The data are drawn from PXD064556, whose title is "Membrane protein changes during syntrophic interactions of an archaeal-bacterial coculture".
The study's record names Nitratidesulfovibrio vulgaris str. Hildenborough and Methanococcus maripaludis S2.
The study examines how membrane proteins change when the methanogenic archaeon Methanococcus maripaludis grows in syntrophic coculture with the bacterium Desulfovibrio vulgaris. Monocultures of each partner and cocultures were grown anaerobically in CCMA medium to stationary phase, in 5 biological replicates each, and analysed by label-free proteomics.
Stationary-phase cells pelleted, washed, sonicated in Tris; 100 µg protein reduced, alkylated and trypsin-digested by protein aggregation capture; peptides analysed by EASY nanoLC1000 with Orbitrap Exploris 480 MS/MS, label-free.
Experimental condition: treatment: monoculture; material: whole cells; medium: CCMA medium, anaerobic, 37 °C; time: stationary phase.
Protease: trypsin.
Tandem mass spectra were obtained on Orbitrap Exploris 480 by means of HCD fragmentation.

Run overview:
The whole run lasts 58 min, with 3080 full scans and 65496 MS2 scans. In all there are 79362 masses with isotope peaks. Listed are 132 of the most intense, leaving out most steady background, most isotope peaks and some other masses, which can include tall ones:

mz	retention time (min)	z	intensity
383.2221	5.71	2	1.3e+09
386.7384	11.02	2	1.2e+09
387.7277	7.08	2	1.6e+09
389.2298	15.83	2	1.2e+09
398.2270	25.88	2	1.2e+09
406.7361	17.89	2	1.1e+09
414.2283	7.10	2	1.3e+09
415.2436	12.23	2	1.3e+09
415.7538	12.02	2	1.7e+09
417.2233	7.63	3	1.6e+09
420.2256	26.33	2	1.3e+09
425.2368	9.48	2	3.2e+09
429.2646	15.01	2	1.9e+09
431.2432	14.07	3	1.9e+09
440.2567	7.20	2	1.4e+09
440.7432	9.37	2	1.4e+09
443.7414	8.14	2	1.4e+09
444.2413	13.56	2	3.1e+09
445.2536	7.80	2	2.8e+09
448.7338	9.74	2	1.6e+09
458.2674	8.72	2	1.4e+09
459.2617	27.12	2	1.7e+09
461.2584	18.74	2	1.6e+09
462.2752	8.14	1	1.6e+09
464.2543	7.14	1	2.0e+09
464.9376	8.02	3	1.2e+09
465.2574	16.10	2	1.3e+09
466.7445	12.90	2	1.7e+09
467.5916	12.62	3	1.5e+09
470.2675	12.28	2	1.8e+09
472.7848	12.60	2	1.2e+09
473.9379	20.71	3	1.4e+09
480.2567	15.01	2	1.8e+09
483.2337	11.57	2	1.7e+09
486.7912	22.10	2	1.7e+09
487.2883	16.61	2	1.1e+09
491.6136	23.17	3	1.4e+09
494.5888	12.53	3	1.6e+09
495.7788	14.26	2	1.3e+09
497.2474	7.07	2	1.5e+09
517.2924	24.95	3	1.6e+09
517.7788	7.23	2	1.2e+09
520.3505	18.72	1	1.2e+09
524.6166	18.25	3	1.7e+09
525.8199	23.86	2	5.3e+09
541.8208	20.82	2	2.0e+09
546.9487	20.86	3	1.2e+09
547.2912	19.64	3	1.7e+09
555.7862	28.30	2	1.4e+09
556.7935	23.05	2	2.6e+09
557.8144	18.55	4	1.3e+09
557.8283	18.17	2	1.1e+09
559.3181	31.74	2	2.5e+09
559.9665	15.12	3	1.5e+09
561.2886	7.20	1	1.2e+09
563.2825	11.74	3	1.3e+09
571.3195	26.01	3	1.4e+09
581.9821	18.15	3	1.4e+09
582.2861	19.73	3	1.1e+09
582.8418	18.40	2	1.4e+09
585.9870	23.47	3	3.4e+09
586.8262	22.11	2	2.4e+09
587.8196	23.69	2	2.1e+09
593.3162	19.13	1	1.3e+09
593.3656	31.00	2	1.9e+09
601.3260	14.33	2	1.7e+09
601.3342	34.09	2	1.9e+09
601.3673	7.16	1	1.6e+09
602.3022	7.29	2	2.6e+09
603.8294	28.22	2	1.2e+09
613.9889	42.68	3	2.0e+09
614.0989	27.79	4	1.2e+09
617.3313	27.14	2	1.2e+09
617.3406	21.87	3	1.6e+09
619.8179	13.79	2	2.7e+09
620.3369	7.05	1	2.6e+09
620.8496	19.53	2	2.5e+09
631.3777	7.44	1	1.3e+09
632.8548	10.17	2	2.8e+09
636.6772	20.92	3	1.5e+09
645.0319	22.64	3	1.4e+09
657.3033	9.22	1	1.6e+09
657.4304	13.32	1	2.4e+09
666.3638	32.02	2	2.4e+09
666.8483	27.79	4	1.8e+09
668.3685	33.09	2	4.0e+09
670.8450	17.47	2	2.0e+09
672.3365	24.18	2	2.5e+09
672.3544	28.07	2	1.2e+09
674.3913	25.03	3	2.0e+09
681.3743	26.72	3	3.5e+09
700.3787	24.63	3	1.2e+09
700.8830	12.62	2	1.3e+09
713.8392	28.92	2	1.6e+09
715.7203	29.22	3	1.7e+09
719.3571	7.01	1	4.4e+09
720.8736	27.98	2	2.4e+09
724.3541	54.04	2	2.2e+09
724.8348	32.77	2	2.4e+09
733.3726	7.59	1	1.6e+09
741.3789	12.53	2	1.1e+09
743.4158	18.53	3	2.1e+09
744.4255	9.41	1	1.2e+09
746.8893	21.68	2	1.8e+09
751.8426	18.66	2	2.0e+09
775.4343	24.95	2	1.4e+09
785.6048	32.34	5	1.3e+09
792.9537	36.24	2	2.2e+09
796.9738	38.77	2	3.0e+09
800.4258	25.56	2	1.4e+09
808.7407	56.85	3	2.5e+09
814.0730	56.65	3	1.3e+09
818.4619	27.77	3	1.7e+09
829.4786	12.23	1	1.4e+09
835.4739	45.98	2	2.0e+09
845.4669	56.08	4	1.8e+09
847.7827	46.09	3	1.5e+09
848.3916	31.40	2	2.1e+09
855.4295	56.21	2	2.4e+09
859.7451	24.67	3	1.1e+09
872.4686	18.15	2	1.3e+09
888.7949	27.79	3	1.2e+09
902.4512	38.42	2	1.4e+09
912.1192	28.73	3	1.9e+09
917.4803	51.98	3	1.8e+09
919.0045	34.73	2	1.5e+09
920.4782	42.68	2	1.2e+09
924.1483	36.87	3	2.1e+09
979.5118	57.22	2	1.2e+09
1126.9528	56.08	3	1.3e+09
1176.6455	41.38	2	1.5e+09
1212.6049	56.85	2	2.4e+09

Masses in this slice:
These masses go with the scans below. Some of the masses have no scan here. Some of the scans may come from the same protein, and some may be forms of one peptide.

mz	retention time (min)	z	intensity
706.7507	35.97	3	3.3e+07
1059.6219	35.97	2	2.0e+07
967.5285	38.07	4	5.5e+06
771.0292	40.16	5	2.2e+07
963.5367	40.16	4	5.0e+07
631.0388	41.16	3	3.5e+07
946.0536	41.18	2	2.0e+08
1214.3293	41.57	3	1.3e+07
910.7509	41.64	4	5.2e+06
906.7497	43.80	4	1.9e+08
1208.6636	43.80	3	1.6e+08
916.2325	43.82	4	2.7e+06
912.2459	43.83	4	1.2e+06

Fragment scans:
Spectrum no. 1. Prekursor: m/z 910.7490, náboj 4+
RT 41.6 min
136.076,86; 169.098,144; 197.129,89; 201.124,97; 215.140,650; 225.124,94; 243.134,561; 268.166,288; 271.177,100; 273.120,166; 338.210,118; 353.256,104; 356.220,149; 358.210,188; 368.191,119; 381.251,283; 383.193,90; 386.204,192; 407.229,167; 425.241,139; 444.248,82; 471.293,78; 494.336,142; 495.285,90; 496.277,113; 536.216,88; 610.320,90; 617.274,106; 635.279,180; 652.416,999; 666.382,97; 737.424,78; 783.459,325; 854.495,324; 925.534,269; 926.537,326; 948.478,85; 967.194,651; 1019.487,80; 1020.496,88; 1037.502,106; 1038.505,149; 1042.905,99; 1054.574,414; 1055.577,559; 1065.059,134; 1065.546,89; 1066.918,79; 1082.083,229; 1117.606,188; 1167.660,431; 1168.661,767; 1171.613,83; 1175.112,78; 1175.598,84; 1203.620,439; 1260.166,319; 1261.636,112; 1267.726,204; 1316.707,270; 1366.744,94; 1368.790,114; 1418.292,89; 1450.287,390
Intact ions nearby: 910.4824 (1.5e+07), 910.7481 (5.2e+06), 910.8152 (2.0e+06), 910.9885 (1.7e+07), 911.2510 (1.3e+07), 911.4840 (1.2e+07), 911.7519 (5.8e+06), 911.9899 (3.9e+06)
Peak identities: 1082.083: y20^2 | 1117.606: y21^2 | 1175.112: y22^2 | 1203.620: y23^2 | 1260.166: y24^2 | 1316.707: y25^2 | 1450.287: y28^2 | 967.194: y28^3 | 1042.905: y31^3 | 243.134: b2 | 356.220: b3 | 1418.292: y28-64^2 | 225.124: b2-18 | 338.210: b3-18 | 425.241: b4-18 | 496.277: b5-18 | 610.320: b7-18 | 215.140: a2 | 268.166: int GIP | 273.120: int SAGG | 381.251: int IPAV | 494.336: int PAVII | 136.076: Y immonium
Putative IDs:
#1 EILSAGGIPAVIIGDAPGIKDKDAM(ox)AEEGLGYVLIK [highly likely, 90%]

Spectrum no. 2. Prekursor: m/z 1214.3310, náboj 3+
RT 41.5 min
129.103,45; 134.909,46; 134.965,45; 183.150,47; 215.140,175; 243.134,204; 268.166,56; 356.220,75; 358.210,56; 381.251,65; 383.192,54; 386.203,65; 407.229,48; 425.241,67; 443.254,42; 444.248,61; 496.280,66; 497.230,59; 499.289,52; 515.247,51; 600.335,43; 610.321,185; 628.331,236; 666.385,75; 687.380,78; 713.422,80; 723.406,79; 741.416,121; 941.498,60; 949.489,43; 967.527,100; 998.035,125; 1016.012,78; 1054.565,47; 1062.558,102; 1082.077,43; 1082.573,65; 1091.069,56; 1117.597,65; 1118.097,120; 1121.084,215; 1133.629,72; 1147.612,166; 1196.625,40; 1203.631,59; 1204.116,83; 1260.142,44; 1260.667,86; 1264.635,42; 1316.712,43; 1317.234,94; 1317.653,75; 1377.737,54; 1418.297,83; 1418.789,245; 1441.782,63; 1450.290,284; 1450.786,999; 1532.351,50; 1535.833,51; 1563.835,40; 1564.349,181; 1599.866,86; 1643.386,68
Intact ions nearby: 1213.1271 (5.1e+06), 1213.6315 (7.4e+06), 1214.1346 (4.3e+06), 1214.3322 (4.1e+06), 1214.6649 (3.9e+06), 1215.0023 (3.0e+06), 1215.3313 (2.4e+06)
Peak identities: 1082.077: y20^2 | 1117.597: y21^2 | 1203.631: y23^2 | 1260.142: y24^2 | 1316.712: y25^2 | 1450.290: y28^2 | 1563.835: y31^2 | 243.134: b2 | 356.220: b3 | 443.254: b4 | 628.331: b7 | 741.416: b8 | 1260.667: b26^2 | 129.103: y1-18 | 1441.782: y28-17^2 | 425.241: b4-18 | 496.280: b5-18 | 610.321: b7-18 | 723.406: b8-18 | 215.140: a2 | 600.335: a7 | 713.422: a8 | 268.166: int GIP | 381.251: int IPAV | 1082.573: y20^2 M+1 | 1118.097: y21^2 M+1 | 1450.786: y28^2 M+1 | 1564.349: y31^2 M+1
Putative IDs:
#1 EILSAGGIPAVIIGDAP(ox)GIKDKDAMAEEGLGYVLIK at M+1 [about even, 50%]
#2 EILSAGGIPAVIIGDAPGIKDKDAM(ox)AEEGLGYVLIK at M+1 [about even, 40%]

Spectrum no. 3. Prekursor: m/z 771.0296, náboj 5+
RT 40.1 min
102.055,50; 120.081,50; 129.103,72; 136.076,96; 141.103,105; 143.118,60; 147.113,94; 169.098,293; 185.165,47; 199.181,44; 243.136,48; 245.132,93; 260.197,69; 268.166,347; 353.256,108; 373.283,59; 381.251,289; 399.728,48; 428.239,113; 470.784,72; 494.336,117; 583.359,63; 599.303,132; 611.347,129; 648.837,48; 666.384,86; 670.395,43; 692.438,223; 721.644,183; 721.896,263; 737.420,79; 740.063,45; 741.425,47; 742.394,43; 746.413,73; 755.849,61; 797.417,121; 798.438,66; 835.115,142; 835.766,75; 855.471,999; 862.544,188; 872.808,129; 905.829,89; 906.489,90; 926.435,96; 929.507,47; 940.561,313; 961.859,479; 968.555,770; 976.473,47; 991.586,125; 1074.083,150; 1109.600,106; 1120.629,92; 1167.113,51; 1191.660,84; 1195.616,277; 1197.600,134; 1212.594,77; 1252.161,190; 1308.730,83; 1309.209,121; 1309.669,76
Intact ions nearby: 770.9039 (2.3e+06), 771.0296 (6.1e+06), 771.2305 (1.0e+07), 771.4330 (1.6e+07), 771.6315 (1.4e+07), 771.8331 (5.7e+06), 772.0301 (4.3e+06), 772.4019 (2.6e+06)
Peak identities: 147.113: y1 | 260.197: y2 | 373.283: y3 | 692.438: y6 | 862.544: y8 | 991.586: y9 | 1120.629: y10 | 1191.660: y11 | 1074.083: y20^2 | 1109.600: y21^2 | 740.063: y21^3 | 1167.113: y22^2 | 1195.616: y23^2 | 797.417: y23^3 | 1252.161: y24^2 | 835.115: y24^3 | 872.808: y25^3 | 905.829: y26^3 | 929.507: y27^3 | 961.859: y28^3 | 583.359: b5 | 670.395: b6 | 741.425: b7 | 399.728: b8^2 | 855.471: b9 | 428.239: b9^2 | 968.555: b10 | 129.103: y1-18 | 666.384: b14-17^2 | 940.561: a10 | 141.103: int PA-28 | 169.098: int PA | 243.136: int EI | 268.166: int GIP | 381.251: int IPAV | 494.336: int PAVII | 102.055: E immonium | 136.076: Y immonium
Putative IDs:
#1 AREILSAGGIPAVIIGDAPGIKDKDAMAEEGLGYVLIK [almost certain, 99%]

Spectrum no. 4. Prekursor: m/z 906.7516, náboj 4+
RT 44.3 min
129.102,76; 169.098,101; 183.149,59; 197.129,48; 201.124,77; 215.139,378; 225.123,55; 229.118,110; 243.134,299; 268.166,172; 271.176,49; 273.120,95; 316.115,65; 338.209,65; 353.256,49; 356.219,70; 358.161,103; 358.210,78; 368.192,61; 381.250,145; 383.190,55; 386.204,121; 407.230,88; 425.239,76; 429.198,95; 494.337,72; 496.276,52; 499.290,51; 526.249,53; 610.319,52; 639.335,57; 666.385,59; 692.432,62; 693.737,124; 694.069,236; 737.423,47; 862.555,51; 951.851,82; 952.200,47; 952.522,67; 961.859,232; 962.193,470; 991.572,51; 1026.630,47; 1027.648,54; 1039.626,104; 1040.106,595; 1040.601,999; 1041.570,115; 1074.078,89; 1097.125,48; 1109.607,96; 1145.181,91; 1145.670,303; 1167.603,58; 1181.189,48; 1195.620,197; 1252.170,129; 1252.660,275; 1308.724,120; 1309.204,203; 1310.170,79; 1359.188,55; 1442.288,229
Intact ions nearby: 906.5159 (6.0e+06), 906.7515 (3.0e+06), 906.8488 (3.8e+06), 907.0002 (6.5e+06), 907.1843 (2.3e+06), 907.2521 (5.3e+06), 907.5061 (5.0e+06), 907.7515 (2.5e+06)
Relative to scan 1, the neutral mass is about 15.99 Da lighter. Recurring here: scan 1's b2 and b3. Moved by the same mass, divided by the ion's charge: that scan's y20^2 to 1074.078, y21^2 to 1109.607, y23^2 to 1195.620, y24^2 to 1252.170, y25^2 to 1308.724.
Peak identities: 692.432: y6 | 862.555: y8 | 991.572: y9 | 1074.078: y20^2 | 1109.607: y21^2 | 1195.620: y23^2 | 1252.170: y24^2 | 1308.724: y25^2 | 1442.288: y28^2 | 961.859: y28^3 | 243.134: b2 | 356.219: b3 | 1252.660: b26^2 | 129.102: y1-18 | 225.123: b2-18 | 338.209: b3-18 | 425.239: b4-18 | 496.276: b5-18 | 610.319: b7-18 | 215.139: a2 | 268.166: int GIP | 273.120: int SAGG | 316.115: int EEG | 381.250: int IPAV | 494.337: int PAVII | 962.193: y28^3 M+1
Putative IDs:
#1 EILSAGGIPAVIIGDAPGIKDKDAMAEEGLGYVLIK [highly likely, 90%]
Probably mixed in: LDEAPIPPGVEVITTGTPALSELLKR/3 at m/z 906.18, with 229.118: b2 | 358.161: b3 | 429.198: b4 | 526.249: b5 | 639.335: b6 | 1026.630: y9

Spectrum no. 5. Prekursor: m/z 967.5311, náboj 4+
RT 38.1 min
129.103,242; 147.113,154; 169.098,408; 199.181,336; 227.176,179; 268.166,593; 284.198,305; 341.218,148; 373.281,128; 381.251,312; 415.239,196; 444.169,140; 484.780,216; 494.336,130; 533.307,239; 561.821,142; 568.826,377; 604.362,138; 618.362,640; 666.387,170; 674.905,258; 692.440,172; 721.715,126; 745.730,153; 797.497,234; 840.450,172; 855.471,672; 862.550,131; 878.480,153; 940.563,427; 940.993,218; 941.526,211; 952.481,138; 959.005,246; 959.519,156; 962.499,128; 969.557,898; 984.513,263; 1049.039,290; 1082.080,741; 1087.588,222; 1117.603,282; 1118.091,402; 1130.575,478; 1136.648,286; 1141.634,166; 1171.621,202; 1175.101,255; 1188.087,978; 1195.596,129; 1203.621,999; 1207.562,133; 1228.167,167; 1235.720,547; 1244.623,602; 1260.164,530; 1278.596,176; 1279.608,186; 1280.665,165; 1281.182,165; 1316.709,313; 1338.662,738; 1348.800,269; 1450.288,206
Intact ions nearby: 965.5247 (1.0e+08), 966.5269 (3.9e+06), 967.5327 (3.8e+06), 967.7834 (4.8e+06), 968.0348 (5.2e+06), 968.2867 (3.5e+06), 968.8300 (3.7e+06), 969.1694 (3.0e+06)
Against scan 3, this peptide measures about 15.98 Da heavier. Recurring here: that scan's b9, y1, y3, y6 and y8. Shifted by that mass, divided by the ion's charge: that scan's y20^2 to 1082.080, y21^2 to 1117.603, y22^2 to 1175.101, y23^2 to 1203.621, y24^2 to 1260.164.
Peak identities: 147.113: y1 | 373.281: y3 | 692.440: y6 | 862.550: y8 | 1082.080: y20^2 | 721.715: y20^3 | 1117.603: y21^2 | 1175.101: y22^2 | 1203.621: y23^2 | 1260.164: y24^2 | 840.450: y24^3 | 1316.709: y25^2 | 1450.288: y28^2 | 855.471: b9 | 484.780: b10^2 | 533.307: b11^2 | 1136.648: b12 | 568.826: b12^2 | 1235.720: b13 | 618.362: b13^2 | 1348.800: b14 | 674.905: b14^2 | 959.519: b29^3 | 129.103: y1-18 | 1171.621: y23-64^2 | 1228.167: y24-64^2 | 666.387: b14-17^2 | 169.098: int PA | 199.181: int IL-28 | 227.176: int IL | 268.166: int GIP | 284.198: int AVI | 381.251: int IPAV | 494.336: int PAVII
Putative IDs:
#1 AREILSAGGIPAVIIGDAPGIKDKDAM(ox)AEEGLGYVLIK [highly likely, 90%]

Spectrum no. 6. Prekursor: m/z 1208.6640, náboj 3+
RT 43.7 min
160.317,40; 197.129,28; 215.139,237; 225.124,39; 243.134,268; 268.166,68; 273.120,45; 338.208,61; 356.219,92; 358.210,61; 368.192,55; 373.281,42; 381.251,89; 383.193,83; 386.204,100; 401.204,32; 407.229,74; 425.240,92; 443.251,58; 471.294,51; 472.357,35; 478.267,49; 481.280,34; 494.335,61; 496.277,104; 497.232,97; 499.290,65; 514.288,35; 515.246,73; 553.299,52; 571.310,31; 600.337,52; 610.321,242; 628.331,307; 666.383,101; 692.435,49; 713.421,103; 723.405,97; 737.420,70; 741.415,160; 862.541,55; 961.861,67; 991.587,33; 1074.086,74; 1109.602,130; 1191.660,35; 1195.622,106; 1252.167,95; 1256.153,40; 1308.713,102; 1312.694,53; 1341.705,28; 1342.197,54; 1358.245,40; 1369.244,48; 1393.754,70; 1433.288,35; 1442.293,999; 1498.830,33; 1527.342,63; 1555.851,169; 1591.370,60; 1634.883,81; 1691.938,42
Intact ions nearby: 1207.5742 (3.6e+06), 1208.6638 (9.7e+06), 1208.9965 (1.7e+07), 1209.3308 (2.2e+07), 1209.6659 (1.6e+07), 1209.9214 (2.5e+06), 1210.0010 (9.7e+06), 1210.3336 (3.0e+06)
The same neutral mass as scan 4, in a different charge state. The peaks in common include that scan's y8, y9, y20^2, y21^2, y23^2, y24^2, y25^2 and y28^2.
Peak identities: 373.281: y3 | 472.357: y4 | 692.435: y6 | 862.541: y8 | 991.587: y9 | 1191.660: y11 | 1393.754: y13 | 1074.086: y20^2 | 1109.602: y21^2 | 1195.622: y23^2 | 1252.167: y24^2 | 1308.713: y25^2 | 1358.245: y26^2 | 1442.293: y28^2 | 1498.830: y29^2 | 1527.342: y30^2 | 1555.851: y31^2 | 1591.370: y32^2 | 1634.883: y33^2 | 243.134: b2 | 356.219: b3 | 443.251: b4 | 514.288: b5 | 571.310: b6 | 628.331: b7 | 741.415: b8 | 1433.288: y28-18^2 | 225.124: b2-18 | 338.208: b3-18 | 425.240: b4-18 | 496.277: b5-18 | 553.299: b6-18 | 610.321: b7-18 | 723.405: b8-18 | 215.139: a2 | 600.337: a7 | 713.421: a8 | 268.166: int GIP | 273.120: int SAGG | 381.251: int IPAV | 494.335: int PAVII
Putative IDs:
#1 EILSAGGIPAVIIGDAPGIKDKDAMAEEGLGYVLIK [almost certain, 99%]

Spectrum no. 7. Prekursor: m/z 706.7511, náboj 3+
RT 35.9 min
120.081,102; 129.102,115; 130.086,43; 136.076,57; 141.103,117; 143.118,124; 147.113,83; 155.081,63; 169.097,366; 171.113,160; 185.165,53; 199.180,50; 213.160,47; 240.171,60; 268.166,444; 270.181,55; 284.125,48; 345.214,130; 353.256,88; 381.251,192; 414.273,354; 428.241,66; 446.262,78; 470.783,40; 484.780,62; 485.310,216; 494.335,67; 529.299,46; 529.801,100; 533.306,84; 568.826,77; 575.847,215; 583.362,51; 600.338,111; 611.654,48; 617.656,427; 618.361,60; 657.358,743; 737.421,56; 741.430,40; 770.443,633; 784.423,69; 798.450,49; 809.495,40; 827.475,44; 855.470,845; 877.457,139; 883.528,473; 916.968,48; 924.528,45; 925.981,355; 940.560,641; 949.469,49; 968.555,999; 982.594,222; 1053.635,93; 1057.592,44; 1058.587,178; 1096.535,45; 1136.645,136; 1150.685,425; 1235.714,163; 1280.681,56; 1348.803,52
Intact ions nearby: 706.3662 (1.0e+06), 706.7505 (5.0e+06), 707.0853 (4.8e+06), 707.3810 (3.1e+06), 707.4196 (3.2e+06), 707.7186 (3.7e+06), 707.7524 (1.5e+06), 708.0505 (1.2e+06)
Compared with scan 3, the neutral mass is about 1732.88 Da lighter. Recurring here: that scan's b5, b7, b9, b9^2, b10 and y1.
Peak identities: 147.113: y1 | 414.273: y4 | 485.310: y5 | 600.338: y6 | 657.358: y7 | 770.443: y8 | 883.528: y9 | 982.594: y10 | 1053.635: y11 | 1150.685: y12 | 575.847: y12^2 | 583.362: b5 | 741.430: b7 | 798.450: b8 | 855.470: b9 | 428.241: b9^2 | 968.555: b10 | 484.780: b10^2 | 533.306: b11^2 | 1136.645: b12 | 568.826: b12^2 | 1235.714: b13 | 618.361: b13^2 | 1348.803: b14 | 129.102: y1-18 | 130.086: y1-17 | 827.475: a9 | 940.560: a10 | 141.103: int PA-28 | 155.081: int PG | 169.097: int PA | 185.165: int VI-28 | 213.160: int VI | 268.166: int GIP | 284.125: int DAP | 381.251: int IPAV | 494.335: int PAVII
Putative IDs:
#1 AREILSAGGIPAVIIGDAPGIK [almost certain, 99%]
Probably mixed in: GIVPGETSVNELDHLLTPTK/3 at m/z 707.38, with 171.113: b2 | 270.181: b3 | 345.214: y3 | 446.262: y4 | 809.495: y7 | 1280.681: y11

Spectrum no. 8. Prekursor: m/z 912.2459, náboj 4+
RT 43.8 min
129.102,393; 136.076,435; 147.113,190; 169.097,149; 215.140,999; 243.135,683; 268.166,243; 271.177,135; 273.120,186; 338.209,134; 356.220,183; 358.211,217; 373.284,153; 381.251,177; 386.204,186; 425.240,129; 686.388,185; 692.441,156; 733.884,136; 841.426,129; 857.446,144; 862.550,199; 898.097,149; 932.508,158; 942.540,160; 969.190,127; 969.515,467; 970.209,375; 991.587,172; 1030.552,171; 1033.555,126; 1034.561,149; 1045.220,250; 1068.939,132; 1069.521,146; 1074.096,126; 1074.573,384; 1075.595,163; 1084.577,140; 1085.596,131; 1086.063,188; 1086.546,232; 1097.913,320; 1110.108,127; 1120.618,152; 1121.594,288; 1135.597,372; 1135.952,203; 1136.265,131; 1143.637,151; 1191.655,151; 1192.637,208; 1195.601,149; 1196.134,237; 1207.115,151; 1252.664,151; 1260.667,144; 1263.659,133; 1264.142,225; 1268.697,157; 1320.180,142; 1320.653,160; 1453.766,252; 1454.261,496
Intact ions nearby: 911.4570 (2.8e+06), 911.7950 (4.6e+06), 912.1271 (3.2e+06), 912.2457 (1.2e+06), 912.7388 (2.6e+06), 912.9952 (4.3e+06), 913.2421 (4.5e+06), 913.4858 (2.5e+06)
Peak identities: no assignments
Putative IDs: unassigned

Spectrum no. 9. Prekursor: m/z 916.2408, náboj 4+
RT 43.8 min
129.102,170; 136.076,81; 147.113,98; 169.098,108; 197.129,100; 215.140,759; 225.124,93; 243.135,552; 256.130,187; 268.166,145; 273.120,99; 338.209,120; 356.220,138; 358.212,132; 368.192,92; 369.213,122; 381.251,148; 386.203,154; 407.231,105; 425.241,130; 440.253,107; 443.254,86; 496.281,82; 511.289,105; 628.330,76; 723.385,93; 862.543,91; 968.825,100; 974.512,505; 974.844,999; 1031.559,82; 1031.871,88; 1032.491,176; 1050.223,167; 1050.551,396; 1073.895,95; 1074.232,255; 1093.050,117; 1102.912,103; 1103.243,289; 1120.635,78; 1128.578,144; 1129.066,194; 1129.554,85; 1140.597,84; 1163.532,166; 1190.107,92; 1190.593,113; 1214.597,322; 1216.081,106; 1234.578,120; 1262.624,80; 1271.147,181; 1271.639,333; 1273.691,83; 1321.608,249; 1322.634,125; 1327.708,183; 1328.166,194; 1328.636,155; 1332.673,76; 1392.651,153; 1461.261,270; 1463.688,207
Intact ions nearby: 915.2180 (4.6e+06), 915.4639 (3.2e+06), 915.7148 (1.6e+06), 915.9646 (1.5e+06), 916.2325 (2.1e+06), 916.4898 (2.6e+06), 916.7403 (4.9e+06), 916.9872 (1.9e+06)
Peak identities: 147.113: y1 | 862.543: y8 | 1120.635: y10 | 1093.050: y20^2 | 1128.578: y21^2 | 1214.597: y23^2 | 1271.147: y24^2 | 1327.708: y25^2 | 1461.261: y28^2 | 974.512: y28^3 | 1050.223: y31^3 | 1073.895: y32^3 | 1102.912: y33^3 | 1140.597: y34^3 | 243.135: b2 | 356.220: b3 | 443.254: b4 | 628.330: b7 | 1271.639: b26^2 | 129.102: y1-18 | 1262.624: y24-17^2 | 225.124: b2-18 | 338.209: b3-18 | 425.241: b4-18 | 496.281: b5-18 | 215.140: a2 | 169.098: int PA | 268.166: int GIP | 273.120: int SAGG | 381.251: int IPAV | 136.076: Y immonium | 974.844: y28^3 M+1 | 1050.551: y31^3 M+1 | 1074.232: y32^3 M+1 | 1103.243: y33^3 M+1
Putative IDs:
#1 EILSAGGIPAVIIGDAP(ox)GIKDKDAMAEEGLGYVLIK, carrying a sodium ion in place of a proton (+21.982 Da) at an undetermined site [less likely, 20%]
#2 EILSAGGIPAVIIGDAPGIKDKDAM(ox)AEEGLGYVLIK with a sodium ion in place of a proton (+21.982 Da); the site is not settled [less likely, 20%]
#3 anything else [about even, 60%]

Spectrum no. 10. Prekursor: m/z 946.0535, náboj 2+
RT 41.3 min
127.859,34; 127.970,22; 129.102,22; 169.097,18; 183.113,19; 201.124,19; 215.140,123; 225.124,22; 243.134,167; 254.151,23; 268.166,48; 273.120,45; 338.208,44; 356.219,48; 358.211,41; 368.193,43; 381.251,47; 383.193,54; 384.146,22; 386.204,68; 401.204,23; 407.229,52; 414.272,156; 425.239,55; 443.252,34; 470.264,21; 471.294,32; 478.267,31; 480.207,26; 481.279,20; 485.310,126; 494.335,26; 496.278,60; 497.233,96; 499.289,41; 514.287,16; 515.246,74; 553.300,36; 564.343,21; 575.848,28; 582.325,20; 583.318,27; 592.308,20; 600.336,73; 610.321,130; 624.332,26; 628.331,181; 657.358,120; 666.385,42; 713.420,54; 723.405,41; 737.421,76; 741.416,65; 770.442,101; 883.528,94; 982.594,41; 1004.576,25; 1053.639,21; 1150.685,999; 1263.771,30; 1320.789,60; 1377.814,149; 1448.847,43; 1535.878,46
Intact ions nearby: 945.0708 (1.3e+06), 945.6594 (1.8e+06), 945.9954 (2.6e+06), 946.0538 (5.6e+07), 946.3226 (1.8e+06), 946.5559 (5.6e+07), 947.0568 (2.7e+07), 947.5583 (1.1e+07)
Relative to scan 7, this peptide measures about 227.14 Da lighter. Recurring here: that scan's y6, y7, y8, y9, y10, y11, y12 and y12^2. Moved by the same mass: that scan's b5 to 356.219 (b3 here), b7 to 514.287 (b5 here), b9 to 628.331 (b7 here), b10 to 741.416 (b8 here).
Peak identities: 414.272: y4 | 485.310: y5 | 600.336: y6 | 657.358: y7 | 770.442: y8 | 883.528: y9 | 982.594: y10 | 1053.639: y11 | 1150.685: y12 | 575.848: y12^2 | 1263.771: y13 | 1320.789: y14 | 1377.814: y15 | 1448.847: y16 | 1535.878: y17 | 243.134: b2 | 356.219: b3 | 443.252: b4 | 514.287: b5 | 628.331: b7 | 741.416: b8 | 129.102: y1-18 | 582.325: y6-18 | 225.124: b2-18 | 338.208: b3-18 | 425.239: b4-18 | 496.278: b5-18 | 553.300: b6-18 | 610.321: b7-18 | 723.405: b8-18 | 215.140: a2 | 713.420: a8 | 169.097: int PA | 183.113: int LS-18 | 201.124: int LS | 268.166: int GIP | 273.120: int SAGG | 381.251: int IPAV | 494.335: int PAVII
Putative IDs:
#1 EILSAGGIPAVIIGDAPGIK [almost certain, 99%]

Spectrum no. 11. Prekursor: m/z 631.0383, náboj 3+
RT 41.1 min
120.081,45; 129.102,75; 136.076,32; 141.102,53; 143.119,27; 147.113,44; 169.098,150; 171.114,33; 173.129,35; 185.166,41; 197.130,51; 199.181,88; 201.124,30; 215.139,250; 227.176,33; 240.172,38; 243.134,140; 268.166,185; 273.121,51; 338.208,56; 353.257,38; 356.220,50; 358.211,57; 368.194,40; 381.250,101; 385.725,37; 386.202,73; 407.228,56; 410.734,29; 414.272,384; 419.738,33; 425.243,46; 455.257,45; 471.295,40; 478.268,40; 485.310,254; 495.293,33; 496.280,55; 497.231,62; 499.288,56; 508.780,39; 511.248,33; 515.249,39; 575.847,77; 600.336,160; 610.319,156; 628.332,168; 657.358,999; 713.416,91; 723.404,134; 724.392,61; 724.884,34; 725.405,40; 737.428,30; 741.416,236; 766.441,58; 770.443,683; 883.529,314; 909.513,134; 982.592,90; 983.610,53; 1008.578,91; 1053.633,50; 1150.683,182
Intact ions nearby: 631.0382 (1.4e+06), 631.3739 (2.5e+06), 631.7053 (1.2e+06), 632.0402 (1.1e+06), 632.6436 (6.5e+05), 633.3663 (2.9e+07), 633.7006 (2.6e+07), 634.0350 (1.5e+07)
The same neutral mass as scan 10, at another charge and at about the same time. Shared peaks include scan 10's y6, y7, y8, y9, y10, y11, y12 and y12^2.
Peak identities: 147.113: y1 | 414.272: y4 | 485.310: y5 | 600.336: y6 | 657.358: y7 | 770.443: y8 | 385.725: y8^2 | 883.529: y9 | 982.592: y10 | 1053.633: y11 | 1150.683: y12 | 575.847: y12^2 | 243.134: b2 | 356.220: b3 | 628.332: b7 | 741.416: b8 | 909.513: b10 | 1008.578: b11 | 129.102: y1-18 | 338.208: b3-18 | 425.243: b4-18 | 496.280: b5-18 | 610.319: b7-18 | 723.404: b8-18 | 215.139: a2 | 713.416: a8 | 141.102: int PA-28 | 143.119: int GI-28 | 169.098: int PA | 171.114: int GI | 173.129: int LS-28 | 199.181: int IL-28 | 201.124: int LS | 227.176: int IL | 268.166: int GIP | 273.121: int SAGG | 381.250: int IPAV
Putative IDs:
#1 EILSAGGIPAVIIGDAPGIK [almost certain, 99%]

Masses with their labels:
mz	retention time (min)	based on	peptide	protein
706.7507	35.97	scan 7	AREILSAGGIPAVIIGDAPGIK	mtd
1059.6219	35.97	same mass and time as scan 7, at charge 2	AREILSAGGIPAVIIGDAPGIK	mtd
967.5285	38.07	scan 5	AREILSAGGIPAVIIGDAPGIKDKDAM(ox)AEEGLGYVLIK	mtd
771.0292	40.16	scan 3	AREILSAGGIPAVIIGDAPGIKDKDAMAEEGLGYVLIK	mtd
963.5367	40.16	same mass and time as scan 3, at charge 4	AREILSAGGIPAVIIGDAPGIKDKDAMAEEGLGYVLIK	mtd
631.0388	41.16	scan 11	EILSAGGIPAVIIGDAPGIK	mtd
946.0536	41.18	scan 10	EILSAGGIPAVIIGDAPGIK	mtd
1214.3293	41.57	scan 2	EILSAGGIPAVIIGDAP(ox)GIKDKDAMAEEGLGYVLIK at M+1 (site uncertain)	mtd
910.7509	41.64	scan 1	EILSAGGIPAVIIGDAPGIKDKDAM(ox)AEEGLGYVLIK	mtd
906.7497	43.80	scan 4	EILSAGGIPAVIIGDAPGIKDKDAMAEEGLGYVLIK	mtd
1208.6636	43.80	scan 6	EILSAGGIPAVIIGDAPGIKDKDAMAEEGLGYVLIK	mtd
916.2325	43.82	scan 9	EILSAGGIPAVIIGDAP(ox)GIKDKDAMAEEGLGYVLIK + a sodium ion in place of a proton (+21.982 Da) (site open) (only a guess)	mtd, if the peptide is right
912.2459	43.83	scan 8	no label	-

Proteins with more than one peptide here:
- Scans 1, 2, 3, 4, 5, 6, 7, 10 and 11: 4 peptides of F420-dependent methylenetetrahydromethanopterin dehydrogenase (mtd, Q6M099). These scans cover residues 79-116 of its 277 residues. Scan 9 may belong here too.